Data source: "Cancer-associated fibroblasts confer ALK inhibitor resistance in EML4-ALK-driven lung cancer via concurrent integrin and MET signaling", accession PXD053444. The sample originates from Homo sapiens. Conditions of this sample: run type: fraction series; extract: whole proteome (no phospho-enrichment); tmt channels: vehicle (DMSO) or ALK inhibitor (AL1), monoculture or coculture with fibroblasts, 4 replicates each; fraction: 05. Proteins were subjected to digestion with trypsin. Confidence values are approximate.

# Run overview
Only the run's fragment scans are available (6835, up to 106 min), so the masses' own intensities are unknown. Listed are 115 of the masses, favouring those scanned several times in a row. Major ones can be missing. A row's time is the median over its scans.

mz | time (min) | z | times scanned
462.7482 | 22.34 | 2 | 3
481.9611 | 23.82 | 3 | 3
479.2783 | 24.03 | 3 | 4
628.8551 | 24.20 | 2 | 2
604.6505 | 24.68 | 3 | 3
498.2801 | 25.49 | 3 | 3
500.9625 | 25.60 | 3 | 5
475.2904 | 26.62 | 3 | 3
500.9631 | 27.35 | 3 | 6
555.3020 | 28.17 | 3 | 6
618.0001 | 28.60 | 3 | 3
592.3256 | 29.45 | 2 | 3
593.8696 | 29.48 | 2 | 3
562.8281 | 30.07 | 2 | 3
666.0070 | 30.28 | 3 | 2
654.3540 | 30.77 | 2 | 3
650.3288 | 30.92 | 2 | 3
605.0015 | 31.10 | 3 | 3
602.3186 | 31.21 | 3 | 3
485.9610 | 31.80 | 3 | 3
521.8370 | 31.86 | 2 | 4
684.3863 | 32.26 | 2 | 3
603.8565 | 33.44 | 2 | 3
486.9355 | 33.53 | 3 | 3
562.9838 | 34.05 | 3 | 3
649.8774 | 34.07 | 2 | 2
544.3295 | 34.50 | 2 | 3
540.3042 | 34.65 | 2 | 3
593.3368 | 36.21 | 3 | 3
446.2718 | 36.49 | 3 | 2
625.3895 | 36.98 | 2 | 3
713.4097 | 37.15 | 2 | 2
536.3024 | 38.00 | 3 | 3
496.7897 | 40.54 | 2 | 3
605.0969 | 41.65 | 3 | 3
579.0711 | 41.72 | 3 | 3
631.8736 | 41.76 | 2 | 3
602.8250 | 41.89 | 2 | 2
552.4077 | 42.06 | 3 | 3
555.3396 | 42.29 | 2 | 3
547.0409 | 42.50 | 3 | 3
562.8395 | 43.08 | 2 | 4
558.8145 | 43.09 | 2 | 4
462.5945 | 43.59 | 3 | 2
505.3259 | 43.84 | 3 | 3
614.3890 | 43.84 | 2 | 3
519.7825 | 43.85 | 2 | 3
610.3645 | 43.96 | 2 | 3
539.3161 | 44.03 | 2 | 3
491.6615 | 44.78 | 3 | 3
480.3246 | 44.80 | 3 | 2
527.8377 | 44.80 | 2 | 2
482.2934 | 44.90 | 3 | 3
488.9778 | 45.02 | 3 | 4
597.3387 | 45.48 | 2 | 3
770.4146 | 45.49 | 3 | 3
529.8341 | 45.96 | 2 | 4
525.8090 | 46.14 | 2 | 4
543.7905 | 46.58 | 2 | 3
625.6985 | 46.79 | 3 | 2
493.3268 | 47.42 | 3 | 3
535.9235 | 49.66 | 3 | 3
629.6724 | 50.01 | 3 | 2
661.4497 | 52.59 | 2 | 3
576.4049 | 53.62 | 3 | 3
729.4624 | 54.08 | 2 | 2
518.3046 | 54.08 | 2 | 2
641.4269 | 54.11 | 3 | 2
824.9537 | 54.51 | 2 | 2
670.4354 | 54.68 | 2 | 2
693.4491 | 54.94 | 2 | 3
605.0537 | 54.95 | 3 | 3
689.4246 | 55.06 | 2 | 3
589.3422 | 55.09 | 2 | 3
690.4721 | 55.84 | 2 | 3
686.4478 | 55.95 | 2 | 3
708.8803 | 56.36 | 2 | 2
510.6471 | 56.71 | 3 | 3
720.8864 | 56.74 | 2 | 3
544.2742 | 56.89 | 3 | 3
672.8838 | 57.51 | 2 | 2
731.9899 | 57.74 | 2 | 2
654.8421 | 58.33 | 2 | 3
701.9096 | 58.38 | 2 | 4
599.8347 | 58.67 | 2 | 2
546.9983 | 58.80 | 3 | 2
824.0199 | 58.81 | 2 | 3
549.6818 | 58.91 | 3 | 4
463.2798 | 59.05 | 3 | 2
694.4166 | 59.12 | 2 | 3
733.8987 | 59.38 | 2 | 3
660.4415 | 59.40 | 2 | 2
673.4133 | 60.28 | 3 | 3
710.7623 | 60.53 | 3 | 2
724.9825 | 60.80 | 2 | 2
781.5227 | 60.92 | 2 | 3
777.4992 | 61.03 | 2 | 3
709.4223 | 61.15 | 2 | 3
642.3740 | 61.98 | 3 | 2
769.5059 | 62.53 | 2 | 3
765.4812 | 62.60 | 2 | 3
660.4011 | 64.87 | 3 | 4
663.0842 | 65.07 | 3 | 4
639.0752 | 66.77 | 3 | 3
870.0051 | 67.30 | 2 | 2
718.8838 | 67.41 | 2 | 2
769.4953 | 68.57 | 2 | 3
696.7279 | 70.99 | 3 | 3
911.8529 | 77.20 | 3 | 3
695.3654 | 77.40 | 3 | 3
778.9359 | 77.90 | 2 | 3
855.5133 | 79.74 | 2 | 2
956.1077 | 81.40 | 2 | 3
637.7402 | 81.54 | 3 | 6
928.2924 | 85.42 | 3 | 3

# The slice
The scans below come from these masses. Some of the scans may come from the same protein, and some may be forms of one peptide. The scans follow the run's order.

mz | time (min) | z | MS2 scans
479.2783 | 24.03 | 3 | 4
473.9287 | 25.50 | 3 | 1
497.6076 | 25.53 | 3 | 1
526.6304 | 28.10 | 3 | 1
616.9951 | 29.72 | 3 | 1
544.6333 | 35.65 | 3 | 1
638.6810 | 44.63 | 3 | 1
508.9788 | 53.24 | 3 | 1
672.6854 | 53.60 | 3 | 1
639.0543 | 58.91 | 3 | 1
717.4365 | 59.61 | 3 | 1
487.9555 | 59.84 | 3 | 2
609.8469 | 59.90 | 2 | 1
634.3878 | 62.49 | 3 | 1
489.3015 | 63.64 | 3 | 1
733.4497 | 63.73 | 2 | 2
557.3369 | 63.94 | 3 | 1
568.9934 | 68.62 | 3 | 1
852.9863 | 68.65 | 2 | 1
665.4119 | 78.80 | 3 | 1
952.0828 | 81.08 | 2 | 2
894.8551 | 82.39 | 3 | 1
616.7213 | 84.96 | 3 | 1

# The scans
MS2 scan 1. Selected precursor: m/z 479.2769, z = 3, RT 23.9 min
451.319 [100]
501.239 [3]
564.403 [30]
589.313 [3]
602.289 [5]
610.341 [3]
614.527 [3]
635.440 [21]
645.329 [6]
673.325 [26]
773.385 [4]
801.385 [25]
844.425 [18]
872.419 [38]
What each peak is: 451.319 = y1+ +K[+304.2071] | 564.403 = y2+ +I | 635.440 = y3+ +A | 501.239 = b4+ | 602.289 = b5+ +T | 673.325 = b6+ +A | 801.385 = b7+ +Q | 872.419 = b8+ +A | 645.329 = a6+ | 773.385 = a7+ | 844.425 = a8+
Peptide call: NTRETAQAIK[+304.2071] (99%)
From: Large ribosomal subunit protein uL22 (RPL17, P18621)

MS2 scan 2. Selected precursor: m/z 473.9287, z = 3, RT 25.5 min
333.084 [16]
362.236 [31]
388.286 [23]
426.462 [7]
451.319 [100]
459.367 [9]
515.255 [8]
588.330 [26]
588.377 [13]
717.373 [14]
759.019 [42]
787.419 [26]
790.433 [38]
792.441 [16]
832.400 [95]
What each peak is: 451.319 = y1+ +K[+304.2071] | 588.377 = y2+ +H | 362.236 = b1+ +[+304.2071]-G | 588.330 = b3+ +PE | 717.373 = b4+ +E | 832.400 = b5+ +D
Peptide call: [+304.2071]-GPEEDHK[+304.2071] (99%)
From: Ubiquinol-cytochrome c reductase complex assembly factor 2 (UQCC2, Q9BRT2)

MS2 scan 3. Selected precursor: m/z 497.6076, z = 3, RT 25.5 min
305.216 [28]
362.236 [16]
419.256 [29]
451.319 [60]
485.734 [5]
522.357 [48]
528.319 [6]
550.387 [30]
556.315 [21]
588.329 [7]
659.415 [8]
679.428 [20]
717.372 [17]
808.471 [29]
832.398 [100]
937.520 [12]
Compared with scan 2, this peptide measures about 71.04 Da heavier. Recurring here: that scan's b1+, b3+, b4+ and b5+. Moved by the same mass: that scan's y1+ to 522.357 (y2+ here), y2+ to 659.415 (y3+ here).
What each peak is: 522.357 = y2+ +K[+304.2071]A | 659.415 = y3+ +H | 362.236 = b1+ +[+304.2071]-G | 588.329 = b3+ +PE | 717.372 = b4+ +E | 832.398 = b5+ +D | 305.216 = intact tag
Peptide call: [+304.2071]-GPEEDHK[+304.2071]A (99%)
From: Ubiquinol-cytochrome c reductase complex assembly factor 2 (UQCC2, Q9BRT2)

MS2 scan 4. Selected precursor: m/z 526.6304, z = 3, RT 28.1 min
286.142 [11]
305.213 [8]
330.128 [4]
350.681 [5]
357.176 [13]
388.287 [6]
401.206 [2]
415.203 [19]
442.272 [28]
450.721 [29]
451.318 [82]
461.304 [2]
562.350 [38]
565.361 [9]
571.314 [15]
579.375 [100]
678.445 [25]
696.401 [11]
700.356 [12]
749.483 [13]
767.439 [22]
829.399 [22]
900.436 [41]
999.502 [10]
What each peak is: 451.318 = y1+ +K[+304.2071] | 579.375 = y2+ +Q | 678.445 = y3+ +V | 749.483 = y4+ +A | 442.272 = b1+ +[+304.2071]-H | 571.314 = b2+ +E | 700.356 = b3+ +E | 350.681 = b3++ | 829.399 = b4+ +E | 415.203 = b4++ | 900.436 = b5+ +A | 450.721 = b5++ | 999.502 = b6+ +V | 562.350 = y2-NH3+ | 330.128 = int. EEA | 305.213 = intact tag
Peptide call: [+304.2071]-HEEEAVQK[+304.2071] (99%)
From: Rab3 GTPase-activating protein non-catalytic subunit (RAB3GAP2, Q9H2M9)

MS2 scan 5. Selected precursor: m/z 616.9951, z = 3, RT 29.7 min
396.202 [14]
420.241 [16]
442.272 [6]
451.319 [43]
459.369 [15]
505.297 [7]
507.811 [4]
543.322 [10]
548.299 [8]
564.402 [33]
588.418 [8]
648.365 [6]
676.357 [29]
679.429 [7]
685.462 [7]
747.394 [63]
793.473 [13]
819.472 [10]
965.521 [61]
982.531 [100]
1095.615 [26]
What each peak is: 451.319 = y1+ +K[+304.2071] | 564.402 = y2+ +I | 679.429 = y3+ +D | 793.473 = y4+ +N | 965.521 = y6+ +GD | 420.241 = b1+ +[+304.2071]-D | 548.299 = b3+ +AG | 676.357 = b4+ +Q | 747.394 = b5+ +A | 648.365 = a4+
Peptide call: [+304.2071]-DAGQAHGDNDIK[+304.2071] (99%)
From: Tudor domain-containing protein 7 (TDRD7, Q8NHU6)

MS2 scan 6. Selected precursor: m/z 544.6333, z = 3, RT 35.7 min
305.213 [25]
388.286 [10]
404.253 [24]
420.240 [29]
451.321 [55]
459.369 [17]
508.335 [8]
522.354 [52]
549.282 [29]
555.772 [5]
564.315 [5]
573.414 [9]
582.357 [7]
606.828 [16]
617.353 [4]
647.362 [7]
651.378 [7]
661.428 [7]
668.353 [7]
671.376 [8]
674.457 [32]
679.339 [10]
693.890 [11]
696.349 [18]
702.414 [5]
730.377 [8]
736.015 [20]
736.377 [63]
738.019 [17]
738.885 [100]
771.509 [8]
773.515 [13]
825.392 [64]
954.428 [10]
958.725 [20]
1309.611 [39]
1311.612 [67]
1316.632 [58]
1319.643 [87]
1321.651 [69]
What each peak is: 451.321 = y1+ +K[+304.2071] | 522.354 = y2+ +A | 404.253 = y4++ +ER | 606.828 = y7++ +EFE | 420.240 = b1+ +[+304.2071]-D | 549.282 = b2+ +E | 696.349 = b3+ +F | 825.392 = b4+ +E | 954.428 = b5+ +E | 555.772 = b6++ +R | 661.428 = y3-NH3+ | 668.353 = a3+ | 305.213 = intact tag
Peptide call: [+304.2071]-DEFEERAK[+304.2071] (99%)
From: Eukaryotic translation initiation factor 5B (EIF5B, O60841)

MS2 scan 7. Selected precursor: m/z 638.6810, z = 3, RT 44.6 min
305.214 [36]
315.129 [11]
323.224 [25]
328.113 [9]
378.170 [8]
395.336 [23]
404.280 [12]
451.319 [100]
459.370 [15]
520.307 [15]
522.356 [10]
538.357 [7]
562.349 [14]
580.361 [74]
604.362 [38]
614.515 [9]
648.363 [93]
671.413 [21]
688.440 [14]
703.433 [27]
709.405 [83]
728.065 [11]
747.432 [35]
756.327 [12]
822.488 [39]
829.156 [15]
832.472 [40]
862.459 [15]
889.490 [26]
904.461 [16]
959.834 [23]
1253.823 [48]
What each peak is: 451.319 = y1+ +K[+304.2071] | 580.361 = y2+ +E | 709.405 = y3+ +E | 822.488 = y4+ +I | 520.307 = b3+ +[+304.2071]-GGT | 648.363 = b4+ +Q | 747.432 = b5+ +V | 862.459 = b6+ +D | 562.349 = y2-H2O+ | 305.214 = intact tag
Peptide call: [+304.2071]-GGTQVDTEIEEK[+304.2071] (99%)
From: Fibronectin type-III domain-containing protein 3A (FNDC3A, Q9Y2H6)

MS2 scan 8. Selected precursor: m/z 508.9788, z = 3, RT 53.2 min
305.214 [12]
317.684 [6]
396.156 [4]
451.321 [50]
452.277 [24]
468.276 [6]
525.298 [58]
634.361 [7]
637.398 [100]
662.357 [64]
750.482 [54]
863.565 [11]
What each peak is: 451.321 = y1+ +K[+304.2071] | 637.398 = y2+ +W | 750.482 = y3+ +L | 863.565 = y4+ +L | 468.276 = b1+ +[+304.2071]-Y | 525.298 = b2+ +G | 662.357 = b3+ +H | 634.361 = a3+ | 305.214 = intact tag
Peptide call: [+304.2071]-YGHLLWK[+304.2071] (99%)
From: Translation initiation factor IF-2, mitochondrial (MTIF2, P46199)

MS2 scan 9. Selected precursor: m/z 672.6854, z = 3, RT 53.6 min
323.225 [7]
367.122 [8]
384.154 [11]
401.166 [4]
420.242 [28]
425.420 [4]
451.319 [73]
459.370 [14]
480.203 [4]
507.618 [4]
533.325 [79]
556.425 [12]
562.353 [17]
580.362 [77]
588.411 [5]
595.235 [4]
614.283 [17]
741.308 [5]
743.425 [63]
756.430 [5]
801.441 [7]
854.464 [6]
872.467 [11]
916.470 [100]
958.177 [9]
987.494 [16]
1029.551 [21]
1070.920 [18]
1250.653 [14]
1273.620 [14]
What each peak is: 451.319 = y1+ +K[+304.2071] | 580.362 = y2+ +E | 743.425 = y3+ +Y | 872.467 = y4+ +E | 987.494 = y5+ +D | 420.242 = b1+ +[+304.2071]-D | 533.325 = b2+ +L | 801.441 = b5+ +PNG | 916.470 = b6+ +D | 1029.551 = b7+ +I | 1273.620 = b9+ +DE | 562.353 = y2-H2O+ | 854.464 = y4-H2O+ | 384.154 = int. PNGD | 401.166 = int. GDID
Peptide call: [+304.2071]-DLPNGDIDEYEK[+304.2071] (99%)
From: ATP-dependent RNA helicase DDX50 (DDX50, Q9BQ39)

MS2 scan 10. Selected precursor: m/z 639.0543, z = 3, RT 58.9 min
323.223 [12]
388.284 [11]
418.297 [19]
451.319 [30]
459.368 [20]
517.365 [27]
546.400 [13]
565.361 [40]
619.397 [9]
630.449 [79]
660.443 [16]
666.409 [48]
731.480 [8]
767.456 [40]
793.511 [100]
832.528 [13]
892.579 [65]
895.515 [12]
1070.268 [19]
What each peak is: 451.319 = y1+ +K[+304.2071] | 565.361 = y2+ +N | 666.409 = y3+ +T | 767.456 = y4+ +T | 895.515 = y5+ +Q | 418.297 = b1+ +[+304.2071]-I | 517.365 = b2+ +V | 630.449 = b3+ +I | 793.511 = b4+ +Y | 892.579 = b5+ +V
Peptide call: [+304.2071]-IVIYVQQTTNK[+304.2071] (99%)
From: Rab GTPase-activating protein 1 (RABGAP1, Q9Y3P9)

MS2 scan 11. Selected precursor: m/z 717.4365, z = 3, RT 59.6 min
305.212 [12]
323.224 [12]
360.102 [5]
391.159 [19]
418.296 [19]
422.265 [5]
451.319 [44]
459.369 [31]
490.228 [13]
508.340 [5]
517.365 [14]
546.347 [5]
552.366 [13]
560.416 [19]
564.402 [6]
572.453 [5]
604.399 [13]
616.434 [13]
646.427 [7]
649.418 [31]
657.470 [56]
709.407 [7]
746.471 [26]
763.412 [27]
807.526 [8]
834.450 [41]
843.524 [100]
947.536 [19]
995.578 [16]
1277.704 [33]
What each peak is: 451.319 = y1+ +K[+304.2071] | 552.366 = y2+ +T | 807.526 = y5+ +AAL | 546.347 = y7++ +RQ | 418.296 = b1+ +[+304.2071]-L | 517.365 = b2+ +V | 616.434 = b3+ +V | 305.212 = intact tag
Peptide call: [+304.2071]-LVVWAADRQAALTK[+304.2071] (99%)
From: Methylcrotonoyl-CoA carboxylase subunit alpha, mitochondrial (MCCC1, Q96RQ3)

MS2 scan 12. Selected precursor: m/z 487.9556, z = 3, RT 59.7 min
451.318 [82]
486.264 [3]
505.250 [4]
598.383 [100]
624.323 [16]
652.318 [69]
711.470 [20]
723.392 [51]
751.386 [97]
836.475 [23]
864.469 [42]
What each peak is: 451.318 = y1+ +K[+304.2071] | 598.383 = y2+ +F | 711.470 = y3+ +L | 505.250 = b5+ | 652.318 = b6+ +F | 751.386 = b7+ +V | 864.469 = b8+ +L | 624.323 = a6+ | 723.392 = a7+ | 836.475 = a8+
Peptide call: SRGFGFVLFK[+304.2071] (99%)
From: Heterogeneous nuclear ribonucleoprotein D0 (HNRNPD, Q14103) (or a close relative)

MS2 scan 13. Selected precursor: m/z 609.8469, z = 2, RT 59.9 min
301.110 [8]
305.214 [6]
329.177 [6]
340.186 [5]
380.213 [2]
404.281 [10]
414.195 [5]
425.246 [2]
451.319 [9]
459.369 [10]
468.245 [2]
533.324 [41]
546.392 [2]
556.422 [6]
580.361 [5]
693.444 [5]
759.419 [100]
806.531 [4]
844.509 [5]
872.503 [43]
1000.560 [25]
What each peak is: 404.281 = b1+ +[+304.2071]-V | 533.324 = b2+ +E | 759.419 = b4+ +PE | 872.503 = b5+ +I | 1000.560 = b6+ +Q | 329.177 = y3-H2O+ | 844.509 = a5+ | 340.186 = int. PEI | 468.245 = int. PEIQ | 305.214 = intact tag
Peptide call: [+304.2071]-VEPEIQLS (98%)
From: Dehydrogenase/reductase SDR family member 13 (DHRS13, Q6UX07)

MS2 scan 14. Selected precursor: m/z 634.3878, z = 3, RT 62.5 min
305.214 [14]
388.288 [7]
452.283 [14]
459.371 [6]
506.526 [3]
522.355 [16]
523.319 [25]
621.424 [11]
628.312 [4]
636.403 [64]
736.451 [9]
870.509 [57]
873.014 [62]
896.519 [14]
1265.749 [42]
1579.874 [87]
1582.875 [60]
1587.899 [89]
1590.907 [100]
What each peak is: 522.355 = y2+ +AK[+304.2071] | 621.424 = y3+ +V | 736.451 = y4+ +D | 1265.749 = y8+ | 452.283 = b1+ +[+304.2071]-F | 523.319 = b2+ +A | 636.403 = b3+ +L | 896.519 = b5+ +PY | 305.214 = intact tag
Peptide call: [+304.2071]-FALPYIRDVAK[+304.2071] (99%)
From: Uroporphyrinogen decarboxylase (UROD, P06132)

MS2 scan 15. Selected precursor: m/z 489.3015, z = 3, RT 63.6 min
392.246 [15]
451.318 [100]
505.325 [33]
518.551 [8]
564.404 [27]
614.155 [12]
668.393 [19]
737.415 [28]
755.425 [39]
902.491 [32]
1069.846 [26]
What each peak is: 451.318 = y1+ +K[+304.2071] | 564.404 = y2+ +I | 392.246 = b1+ +[+304.2071]-S | 505.325 = b2+ +L | 668.393 = b3+ +Y | 755.425 = b4+ +S | 902.491 = b5+ +F | 737.415 = b4-H2O+
Peptide call: [+304.2071]-SLYSFIK[+304.2071] (99%)
From: Annexin A4 (ANXA4, P09525)

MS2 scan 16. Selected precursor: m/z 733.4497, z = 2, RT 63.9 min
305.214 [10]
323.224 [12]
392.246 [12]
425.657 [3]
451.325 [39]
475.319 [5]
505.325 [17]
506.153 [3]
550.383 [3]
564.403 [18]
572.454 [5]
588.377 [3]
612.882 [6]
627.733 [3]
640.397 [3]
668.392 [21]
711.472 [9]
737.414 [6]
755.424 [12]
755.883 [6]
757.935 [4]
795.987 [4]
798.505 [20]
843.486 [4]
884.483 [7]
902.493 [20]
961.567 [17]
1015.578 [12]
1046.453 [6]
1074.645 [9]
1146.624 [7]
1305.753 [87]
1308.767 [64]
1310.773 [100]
The same neutral mass as scan 15, in a different charge state and at about the same time. Shared peaks include scan 15's b1+, b2+, b3+, b4+, b5+ and y2+.
What each peak is: 564.403 = y2+ +IK[+304.2071] | 711.472 = y3+ +F | 798.505 = y4+ +S | 961.567 = y5+ +Y | 1074.645 = y6+ +L | 392.246 = b1+ +[+304.2071]-S | 505.325 = b2+ +L | 668.392 = b3+ +Y | 755.424 = b4+ +S | 902.493 = b5+ +F | 1015.578 = b6+ +I | 737.414 = b4-H2O+ | 884.483 = b5-H2O+ | 640.397 = a3+ | 305.214 = intact tag
Peptide call: [+304.2071]-SLYSFIK[+304.2071] (99%)
From: Annexin A4 (ANXA4, P09525)

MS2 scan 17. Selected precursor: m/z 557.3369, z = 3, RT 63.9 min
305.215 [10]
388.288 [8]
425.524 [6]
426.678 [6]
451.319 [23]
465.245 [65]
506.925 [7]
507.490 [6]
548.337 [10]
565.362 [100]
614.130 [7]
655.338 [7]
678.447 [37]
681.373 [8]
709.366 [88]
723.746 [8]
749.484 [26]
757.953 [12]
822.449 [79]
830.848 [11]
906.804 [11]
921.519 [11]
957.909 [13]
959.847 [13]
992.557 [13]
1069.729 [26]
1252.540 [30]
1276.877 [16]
What each peak is: 451.319 = y1+ +K[+304.2071] | 565.362 = y2+ +N | 678.447 = y3+ +L | 749.484 = y4+ +A | 465.245 = b1+ +[+304.2071]-C[+57.0215] | 709.366 = b3+ +PF | 822.449 = b4+ +I | 921.519 = b5+ +V | 992.557 = b6+ +A | 548.337 = y2-NH3+ | 681.373 = a3+ | 305.215 = intact tag
Peptide call: [+304.2071]-C[+57.0215]PFIVALNK[+304.2071] (99%)
From: Eukaryotic translation initiation factor 5B (EIF5B, O60841)

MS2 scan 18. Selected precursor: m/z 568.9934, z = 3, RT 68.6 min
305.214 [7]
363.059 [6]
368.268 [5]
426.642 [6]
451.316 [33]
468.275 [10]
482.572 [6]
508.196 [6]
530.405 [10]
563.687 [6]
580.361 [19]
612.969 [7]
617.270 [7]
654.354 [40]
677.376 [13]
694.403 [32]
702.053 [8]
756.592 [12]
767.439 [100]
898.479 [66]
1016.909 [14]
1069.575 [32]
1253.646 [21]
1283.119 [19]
What each peak is: 451.316 = y1+ +K[+304.2071] | 580.361 = y2+ +E | 694.403 = y3+ +N | 468.275 = b1+ +[+304.2071]-Y | 654.354 = b2+ +W | 767.439 = b3+ +L | 898.479 = b4+ +M | 677.376 = y3-NH3+ | 305.214 = intact tag
Peptide call: [+304.2071]-YWLMLNEK[+304.2071] (99%)
From: Prostaglandin E synthase 2 (PTGES2, Q9H7Z7)

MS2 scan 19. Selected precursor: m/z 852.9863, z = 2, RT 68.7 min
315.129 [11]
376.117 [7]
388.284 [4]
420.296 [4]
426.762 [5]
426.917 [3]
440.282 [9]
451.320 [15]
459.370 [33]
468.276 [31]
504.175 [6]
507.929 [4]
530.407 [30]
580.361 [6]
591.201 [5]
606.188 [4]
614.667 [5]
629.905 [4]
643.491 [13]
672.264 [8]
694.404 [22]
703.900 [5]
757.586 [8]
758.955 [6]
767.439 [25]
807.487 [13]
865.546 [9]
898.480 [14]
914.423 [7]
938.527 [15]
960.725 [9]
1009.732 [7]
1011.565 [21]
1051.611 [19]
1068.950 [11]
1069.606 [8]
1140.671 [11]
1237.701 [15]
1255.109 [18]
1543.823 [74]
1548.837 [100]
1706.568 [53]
The same neutral mass as scan 18, in a different charge state and at about the same time. Shared peaks include that scan's b1+, b3+, b4+, y1+, y2+ and y3+.
What each peak is: 451.320 = y1+ +K[+304.2071] | 580.361 = y2+ +E | 694.404 = y3+ +N | 807.487 = y4+ +L | 938.527 = y5+ +M | 1051.611 = y6+ +L | 1237.701 = y7+ +W | 468.276 = b1+ +[+304.2071]-Y | 767.439 = b3+ +WL | 898.480 = b4+ +M | 1011.565 = b5+ +L | 440.282 = a1+
Peptide call: [+304.2071]-YWLMLNEK[+304.2071] (99%)
From: Prostaglandin E synthase 2 (PTGES2, Q9H7Z7)

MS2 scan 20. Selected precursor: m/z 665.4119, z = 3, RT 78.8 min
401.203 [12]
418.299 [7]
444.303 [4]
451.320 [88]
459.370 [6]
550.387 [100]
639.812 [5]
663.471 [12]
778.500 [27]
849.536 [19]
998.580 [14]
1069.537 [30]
What each peak is: 451.320 = y1+ +K[+304.2071] | 550.387 = y2+ +V | 663.471 = y3+ +I | 778.500 = y4+ +D | 849.536 = y5+ +A
Peptide call: [+304.2071]-SHK[+304.2071]SPADIVK[+304.2071] (99%)
From: Calcium-binding protein 39 (CAB39, Q9Y376)

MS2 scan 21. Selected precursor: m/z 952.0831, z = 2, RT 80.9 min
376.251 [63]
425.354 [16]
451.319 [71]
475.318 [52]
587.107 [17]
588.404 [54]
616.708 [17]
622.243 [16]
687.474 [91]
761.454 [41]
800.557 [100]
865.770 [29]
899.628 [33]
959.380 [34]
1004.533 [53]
What each peak is: 451.319 = y1+ +K[+304.2071] | 761.454 = y3+ +FY | 1004.533 = y5+ +EN | 376.251 = b1+ +[+304.2071]-A | 475.318 = b2+ +V | 588.404 = b3+ +I | 687.474 = b4+ +V | 800.557 = b5+ +L | 899.628 = b6+ +V
Peptide call: [+304.2071]-AVIVLVENFYK[+304.2071] (99%)
From: Protein S100-A16 (S100A16, Q96FQ6)

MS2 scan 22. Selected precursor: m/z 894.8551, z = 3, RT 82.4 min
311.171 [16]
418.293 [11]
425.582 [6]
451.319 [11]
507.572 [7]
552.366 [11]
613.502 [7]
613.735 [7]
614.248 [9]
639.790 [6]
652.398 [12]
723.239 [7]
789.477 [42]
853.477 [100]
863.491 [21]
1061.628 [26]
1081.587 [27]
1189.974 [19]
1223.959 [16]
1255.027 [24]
What each peak is: 451.319 = y1+ +K[+304.2071] | 552.366 = y2+ +T | 853.477 = y5+ +PGM[+15.9949] | 1081.587 = y7+ +DL | 418.293 = b1+ +[+304.2071]-I | 652.398 = b3+ +FS | 863.491 = b5+ +PN | 1061.628 = b7+ +VV | 789.477 = y5-CH4SO+ | 311.171 = int. PNV
Peptide call: [+304.2071]-IFSPNVVNLTLVDLPGM[+15.9949]TK[+304.2071] (85%) / [+304.2071]-IFSPNVVNLTLVDLP[+15.9949]GMTK[+304.2071] (5%)
The doubt is over which residue is modified.
From: Dynamin-1-like protein (DNM1L, O00429)

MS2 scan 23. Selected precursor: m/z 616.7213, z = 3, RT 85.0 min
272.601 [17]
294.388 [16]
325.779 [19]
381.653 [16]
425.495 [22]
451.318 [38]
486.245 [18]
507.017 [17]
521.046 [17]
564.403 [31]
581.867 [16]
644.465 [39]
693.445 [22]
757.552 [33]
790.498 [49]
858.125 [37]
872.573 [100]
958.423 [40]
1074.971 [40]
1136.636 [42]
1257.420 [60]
What each peak is: 451.318 = y1+ +K[+304.2071] | 564.403 = y2+ +L | 693.445 = y3+ +E | 790.498 = y4+ +P | 644.465 = b3+ +[+304.2071]-LLL | 757.552 = b4+ +I | 872.573 = b5+ +D
Peptide call: [+304.2071]-LLLIDWPELK[+304.2071] (99%)
From: Structural maintenance of chromosomes flexible hinge domain-containing protein 1 (SMCHD1, A6NHR9)

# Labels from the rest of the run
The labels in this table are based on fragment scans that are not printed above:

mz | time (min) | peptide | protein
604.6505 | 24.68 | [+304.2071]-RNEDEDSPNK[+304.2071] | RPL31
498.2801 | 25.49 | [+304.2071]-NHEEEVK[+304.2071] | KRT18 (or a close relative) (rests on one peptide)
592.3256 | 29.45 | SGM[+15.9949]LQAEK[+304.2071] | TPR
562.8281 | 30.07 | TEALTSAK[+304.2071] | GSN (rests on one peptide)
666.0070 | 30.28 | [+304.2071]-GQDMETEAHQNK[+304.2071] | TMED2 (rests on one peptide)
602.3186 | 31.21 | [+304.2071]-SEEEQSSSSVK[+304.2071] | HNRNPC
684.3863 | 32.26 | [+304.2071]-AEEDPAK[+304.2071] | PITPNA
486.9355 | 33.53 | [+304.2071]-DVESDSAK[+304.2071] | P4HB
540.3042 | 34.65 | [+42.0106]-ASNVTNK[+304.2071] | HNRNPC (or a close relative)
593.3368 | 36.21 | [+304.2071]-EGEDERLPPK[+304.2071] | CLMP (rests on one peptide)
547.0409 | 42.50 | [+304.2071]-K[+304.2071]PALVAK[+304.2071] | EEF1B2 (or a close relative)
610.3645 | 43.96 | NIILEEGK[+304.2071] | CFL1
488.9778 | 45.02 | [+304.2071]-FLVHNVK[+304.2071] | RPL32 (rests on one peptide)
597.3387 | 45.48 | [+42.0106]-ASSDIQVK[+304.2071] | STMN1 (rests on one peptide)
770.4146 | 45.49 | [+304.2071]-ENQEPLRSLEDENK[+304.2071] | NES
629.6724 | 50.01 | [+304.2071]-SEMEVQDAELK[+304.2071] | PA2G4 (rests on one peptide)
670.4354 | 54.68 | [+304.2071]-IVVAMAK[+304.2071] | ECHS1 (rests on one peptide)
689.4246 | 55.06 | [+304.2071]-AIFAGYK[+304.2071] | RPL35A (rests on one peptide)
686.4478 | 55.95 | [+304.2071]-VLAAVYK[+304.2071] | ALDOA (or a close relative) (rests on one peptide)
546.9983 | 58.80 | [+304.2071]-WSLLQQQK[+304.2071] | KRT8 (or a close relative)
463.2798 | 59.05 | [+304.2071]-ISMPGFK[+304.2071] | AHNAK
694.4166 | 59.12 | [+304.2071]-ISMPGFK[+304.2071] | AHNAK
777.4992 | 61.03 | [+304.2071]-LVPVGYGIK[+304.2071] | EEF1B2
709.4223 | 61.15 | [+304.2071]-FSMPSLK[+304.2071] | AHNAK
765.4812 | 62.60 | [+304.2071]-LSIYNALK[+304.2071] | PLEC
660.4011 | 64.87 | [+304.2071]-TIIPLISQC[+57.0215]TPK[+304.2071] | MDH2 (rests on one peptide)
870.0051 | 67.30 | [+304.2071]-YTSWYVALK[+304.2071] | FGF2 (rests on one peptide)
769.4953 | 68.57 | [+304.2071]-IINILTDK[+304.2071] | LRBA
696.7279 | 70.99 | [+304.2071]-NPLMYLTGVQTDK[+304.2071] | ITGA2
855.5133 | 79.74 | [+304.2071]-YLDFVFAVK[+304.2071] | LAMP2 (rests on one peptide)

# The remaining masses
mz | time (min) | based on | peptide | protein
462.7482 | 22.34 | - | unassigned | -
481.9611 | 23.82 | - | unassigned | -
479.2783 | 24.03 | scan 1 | NTRETAQAIK[+304.2071] | RPL17
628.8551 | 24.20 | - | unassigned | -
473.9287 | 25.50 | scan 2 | [+304.2071]-GPEEDHK[+304.2071] | UQCC2
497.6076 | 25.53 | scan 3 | [+304.2071]-GPEEDHK[+304.2071]A | UQCC2
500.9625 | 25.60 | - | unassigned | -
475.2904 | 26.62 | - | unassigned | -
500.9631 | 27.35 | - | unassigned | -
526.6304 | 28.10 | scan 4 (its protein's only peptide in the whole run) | [+304.2071]-HEEEAVQK[+304.2071] | RAB3GAP2 (rests on one peptide)
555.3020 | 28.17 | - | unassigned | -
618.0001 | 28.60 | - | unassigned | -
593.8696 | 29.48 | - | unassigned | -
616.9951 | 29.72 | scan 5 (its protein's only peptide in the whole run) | [+304.2071]-DAGQAHGDNDIK[+304.2071] | TDRD7 (rests on one peptide)
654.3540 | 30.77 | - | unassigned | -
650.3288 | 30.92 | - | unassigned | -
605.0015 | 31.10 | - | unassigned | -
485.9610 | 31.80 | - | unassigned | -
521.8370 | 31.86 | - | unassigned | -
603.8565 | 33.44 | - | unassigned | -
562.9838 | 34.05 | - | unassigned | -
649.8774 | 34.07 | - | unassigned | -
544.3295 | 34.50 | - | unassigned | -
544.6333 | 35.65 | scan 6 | [+304.2071]-DEFEERAK[+304.2071] | EIF5B
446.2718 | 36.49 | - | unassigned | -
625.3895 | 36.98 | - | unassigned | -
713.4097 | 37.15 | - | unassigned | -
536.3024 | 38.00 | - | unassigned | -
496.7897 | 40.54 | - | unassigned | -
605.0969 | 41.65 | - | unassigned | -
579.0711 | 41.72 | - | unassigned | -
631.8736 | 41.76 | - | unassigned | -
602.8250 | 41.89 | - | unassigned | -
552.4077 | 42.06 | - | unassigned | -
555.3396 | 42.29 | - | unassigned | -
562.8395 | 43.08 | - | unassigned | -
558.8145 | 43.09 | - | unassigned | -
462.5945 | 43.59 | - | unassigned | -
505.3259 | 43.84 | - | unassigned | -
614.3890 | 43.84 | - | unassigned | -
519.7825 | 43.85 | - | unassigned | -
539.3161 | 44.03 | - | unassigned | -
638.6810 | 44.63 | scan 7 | [+304.2071]-GGTQVDTEIEEK[+304.2071] | FNDC3A
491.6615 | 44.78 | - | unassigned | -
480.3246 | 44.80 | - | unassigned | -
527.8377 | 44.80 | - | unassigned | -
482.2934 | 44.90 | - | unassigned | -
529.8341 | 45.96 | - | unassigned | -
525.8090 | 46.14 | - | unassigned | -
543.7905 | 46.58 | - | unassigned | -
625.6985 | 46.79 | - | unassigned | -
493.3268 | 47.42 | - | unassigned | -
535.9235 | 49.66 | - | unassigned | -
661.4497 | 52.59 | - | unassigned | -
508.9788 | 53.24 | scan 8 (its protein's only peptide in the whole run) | [+304.2071]-YGHLLWK[+304.2071] | MTIF2 (rests on one peptide)
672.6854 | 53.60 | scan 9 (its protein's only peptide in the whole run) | [+304.2071]-DLPNGDIDEYEK[+304.2071] | DDX50 (rests on one peptide)
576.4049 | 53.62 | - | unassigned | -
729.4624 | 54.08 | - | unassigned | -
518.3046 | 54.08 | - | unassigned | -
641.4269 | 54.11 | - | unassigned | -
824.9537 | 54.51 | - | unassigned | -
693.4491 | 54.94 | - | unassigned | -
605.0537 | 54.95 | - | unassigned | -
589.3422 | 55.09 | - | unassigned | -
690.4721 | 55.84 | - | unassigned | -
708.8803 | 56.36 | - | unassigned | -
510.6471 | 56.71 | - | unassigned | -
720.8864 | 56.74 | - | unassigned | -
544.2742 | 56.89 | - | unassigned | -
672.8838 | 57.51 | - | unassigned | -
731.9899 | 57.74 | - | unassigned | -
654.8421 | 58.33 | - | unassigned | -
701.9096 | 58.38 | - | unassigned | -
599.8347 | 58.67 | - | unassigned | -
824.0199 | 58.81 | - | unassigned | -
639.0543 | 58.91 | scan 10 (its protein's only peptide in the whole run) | [+304.2071]-IVIYVQQTTNK[+304.2071] | RABGAP1 (rests on one peptide)
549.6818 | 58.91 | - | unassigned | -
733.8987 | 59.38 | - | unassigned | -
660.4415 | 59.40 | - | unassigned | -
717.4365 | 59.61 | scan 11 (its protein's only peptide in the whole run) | [+304.2071]-LVVWAADRQAALTK[+304.2071] | MCCC1 (rests on one peptide)
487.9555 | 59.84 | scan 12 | SRGFGFVLFK[+304.2071] | HNRNPD (or a close relative)
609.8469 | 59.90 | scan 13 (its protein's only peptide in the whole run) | [+304.2071]-VEPEIQLS | DHRS13 (rests on one peptide)
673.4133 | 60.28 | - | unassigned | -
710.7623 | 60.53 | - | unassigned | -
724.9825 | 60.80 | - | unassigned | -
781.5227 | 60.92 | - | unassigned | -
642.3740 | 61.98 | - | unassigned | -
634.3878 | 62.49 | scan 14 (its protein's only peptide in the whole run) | [+304.2071]-FALPYIRDVAK[+304.2071] | UROD (rests on one peptide)
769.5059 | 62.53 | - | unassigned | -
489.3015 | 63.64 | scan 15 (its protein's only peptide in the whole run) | [+304.2071]-SLYSFIK[+304.2071] | ANXA4 (rests on one peptide)
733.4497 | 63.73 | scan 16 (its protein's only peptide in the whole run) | [+304.2071]-SLYSFIK[+304.2071] | ANXA4 (rests on one peptide)
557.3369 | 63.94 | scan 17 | [+304.2071]-C[+57.0215]PFIVALNK[+304.2071] | EIF5B
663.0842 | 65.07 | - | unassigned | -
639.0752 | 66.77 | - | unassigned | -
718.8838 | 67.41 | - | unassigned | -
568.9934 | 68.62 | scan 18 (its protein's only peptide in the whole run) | [+304.2071]-YWLMLNEK[+304.2071] | PTGES2 (rests on one peptide)
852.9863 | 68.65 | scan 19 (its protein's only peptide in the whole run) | [+304.2071]-YWLMLNEK[+304.2071] | PTGES2 (rests on one peptide)
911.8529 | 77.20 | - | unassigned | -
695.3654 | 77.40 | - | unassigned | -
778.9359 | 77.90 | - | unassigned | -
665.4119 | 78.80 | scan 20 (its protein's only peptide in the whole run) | [+304.2071]-SHK[+304.2071]SPADIVK[+304.2071] | CAB39 (rests on one peptide)
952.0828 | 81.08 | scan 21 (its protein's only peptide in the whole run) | [+304.2071]-AVIVLVENFYK[+304.2071] | S100A16 (rests on one peptide)
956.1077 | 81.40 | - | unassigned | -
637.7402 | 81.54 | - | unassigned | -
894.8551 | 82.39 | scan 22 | [+304.2071]-IFSPNVVNLTLVDLPGM[+15.9949]TK[+304.2071] (site uncertain) | DNM1L
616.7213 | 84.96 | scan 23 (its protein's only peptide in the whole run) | [+304.2071]-LLLIDWPELK[+304.2071] | SMCHD1 (rests on one peptide)
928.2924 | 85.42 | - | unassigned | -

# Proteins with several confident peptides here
- Scans 2 and 3: 2 peptides of Ubiquinol-cytochrome c reductase complex assembly factor 2 (UQCC2, Q9BRT2). These scans cover residues 119-126 of its 126 residues.
- Scans 6 and 17: 2 peptides of Eukaryotic translation initiation factor 5B (EIF5B, O60841). These scans cover residues 749-757 and 785-792 of its 1220 residues.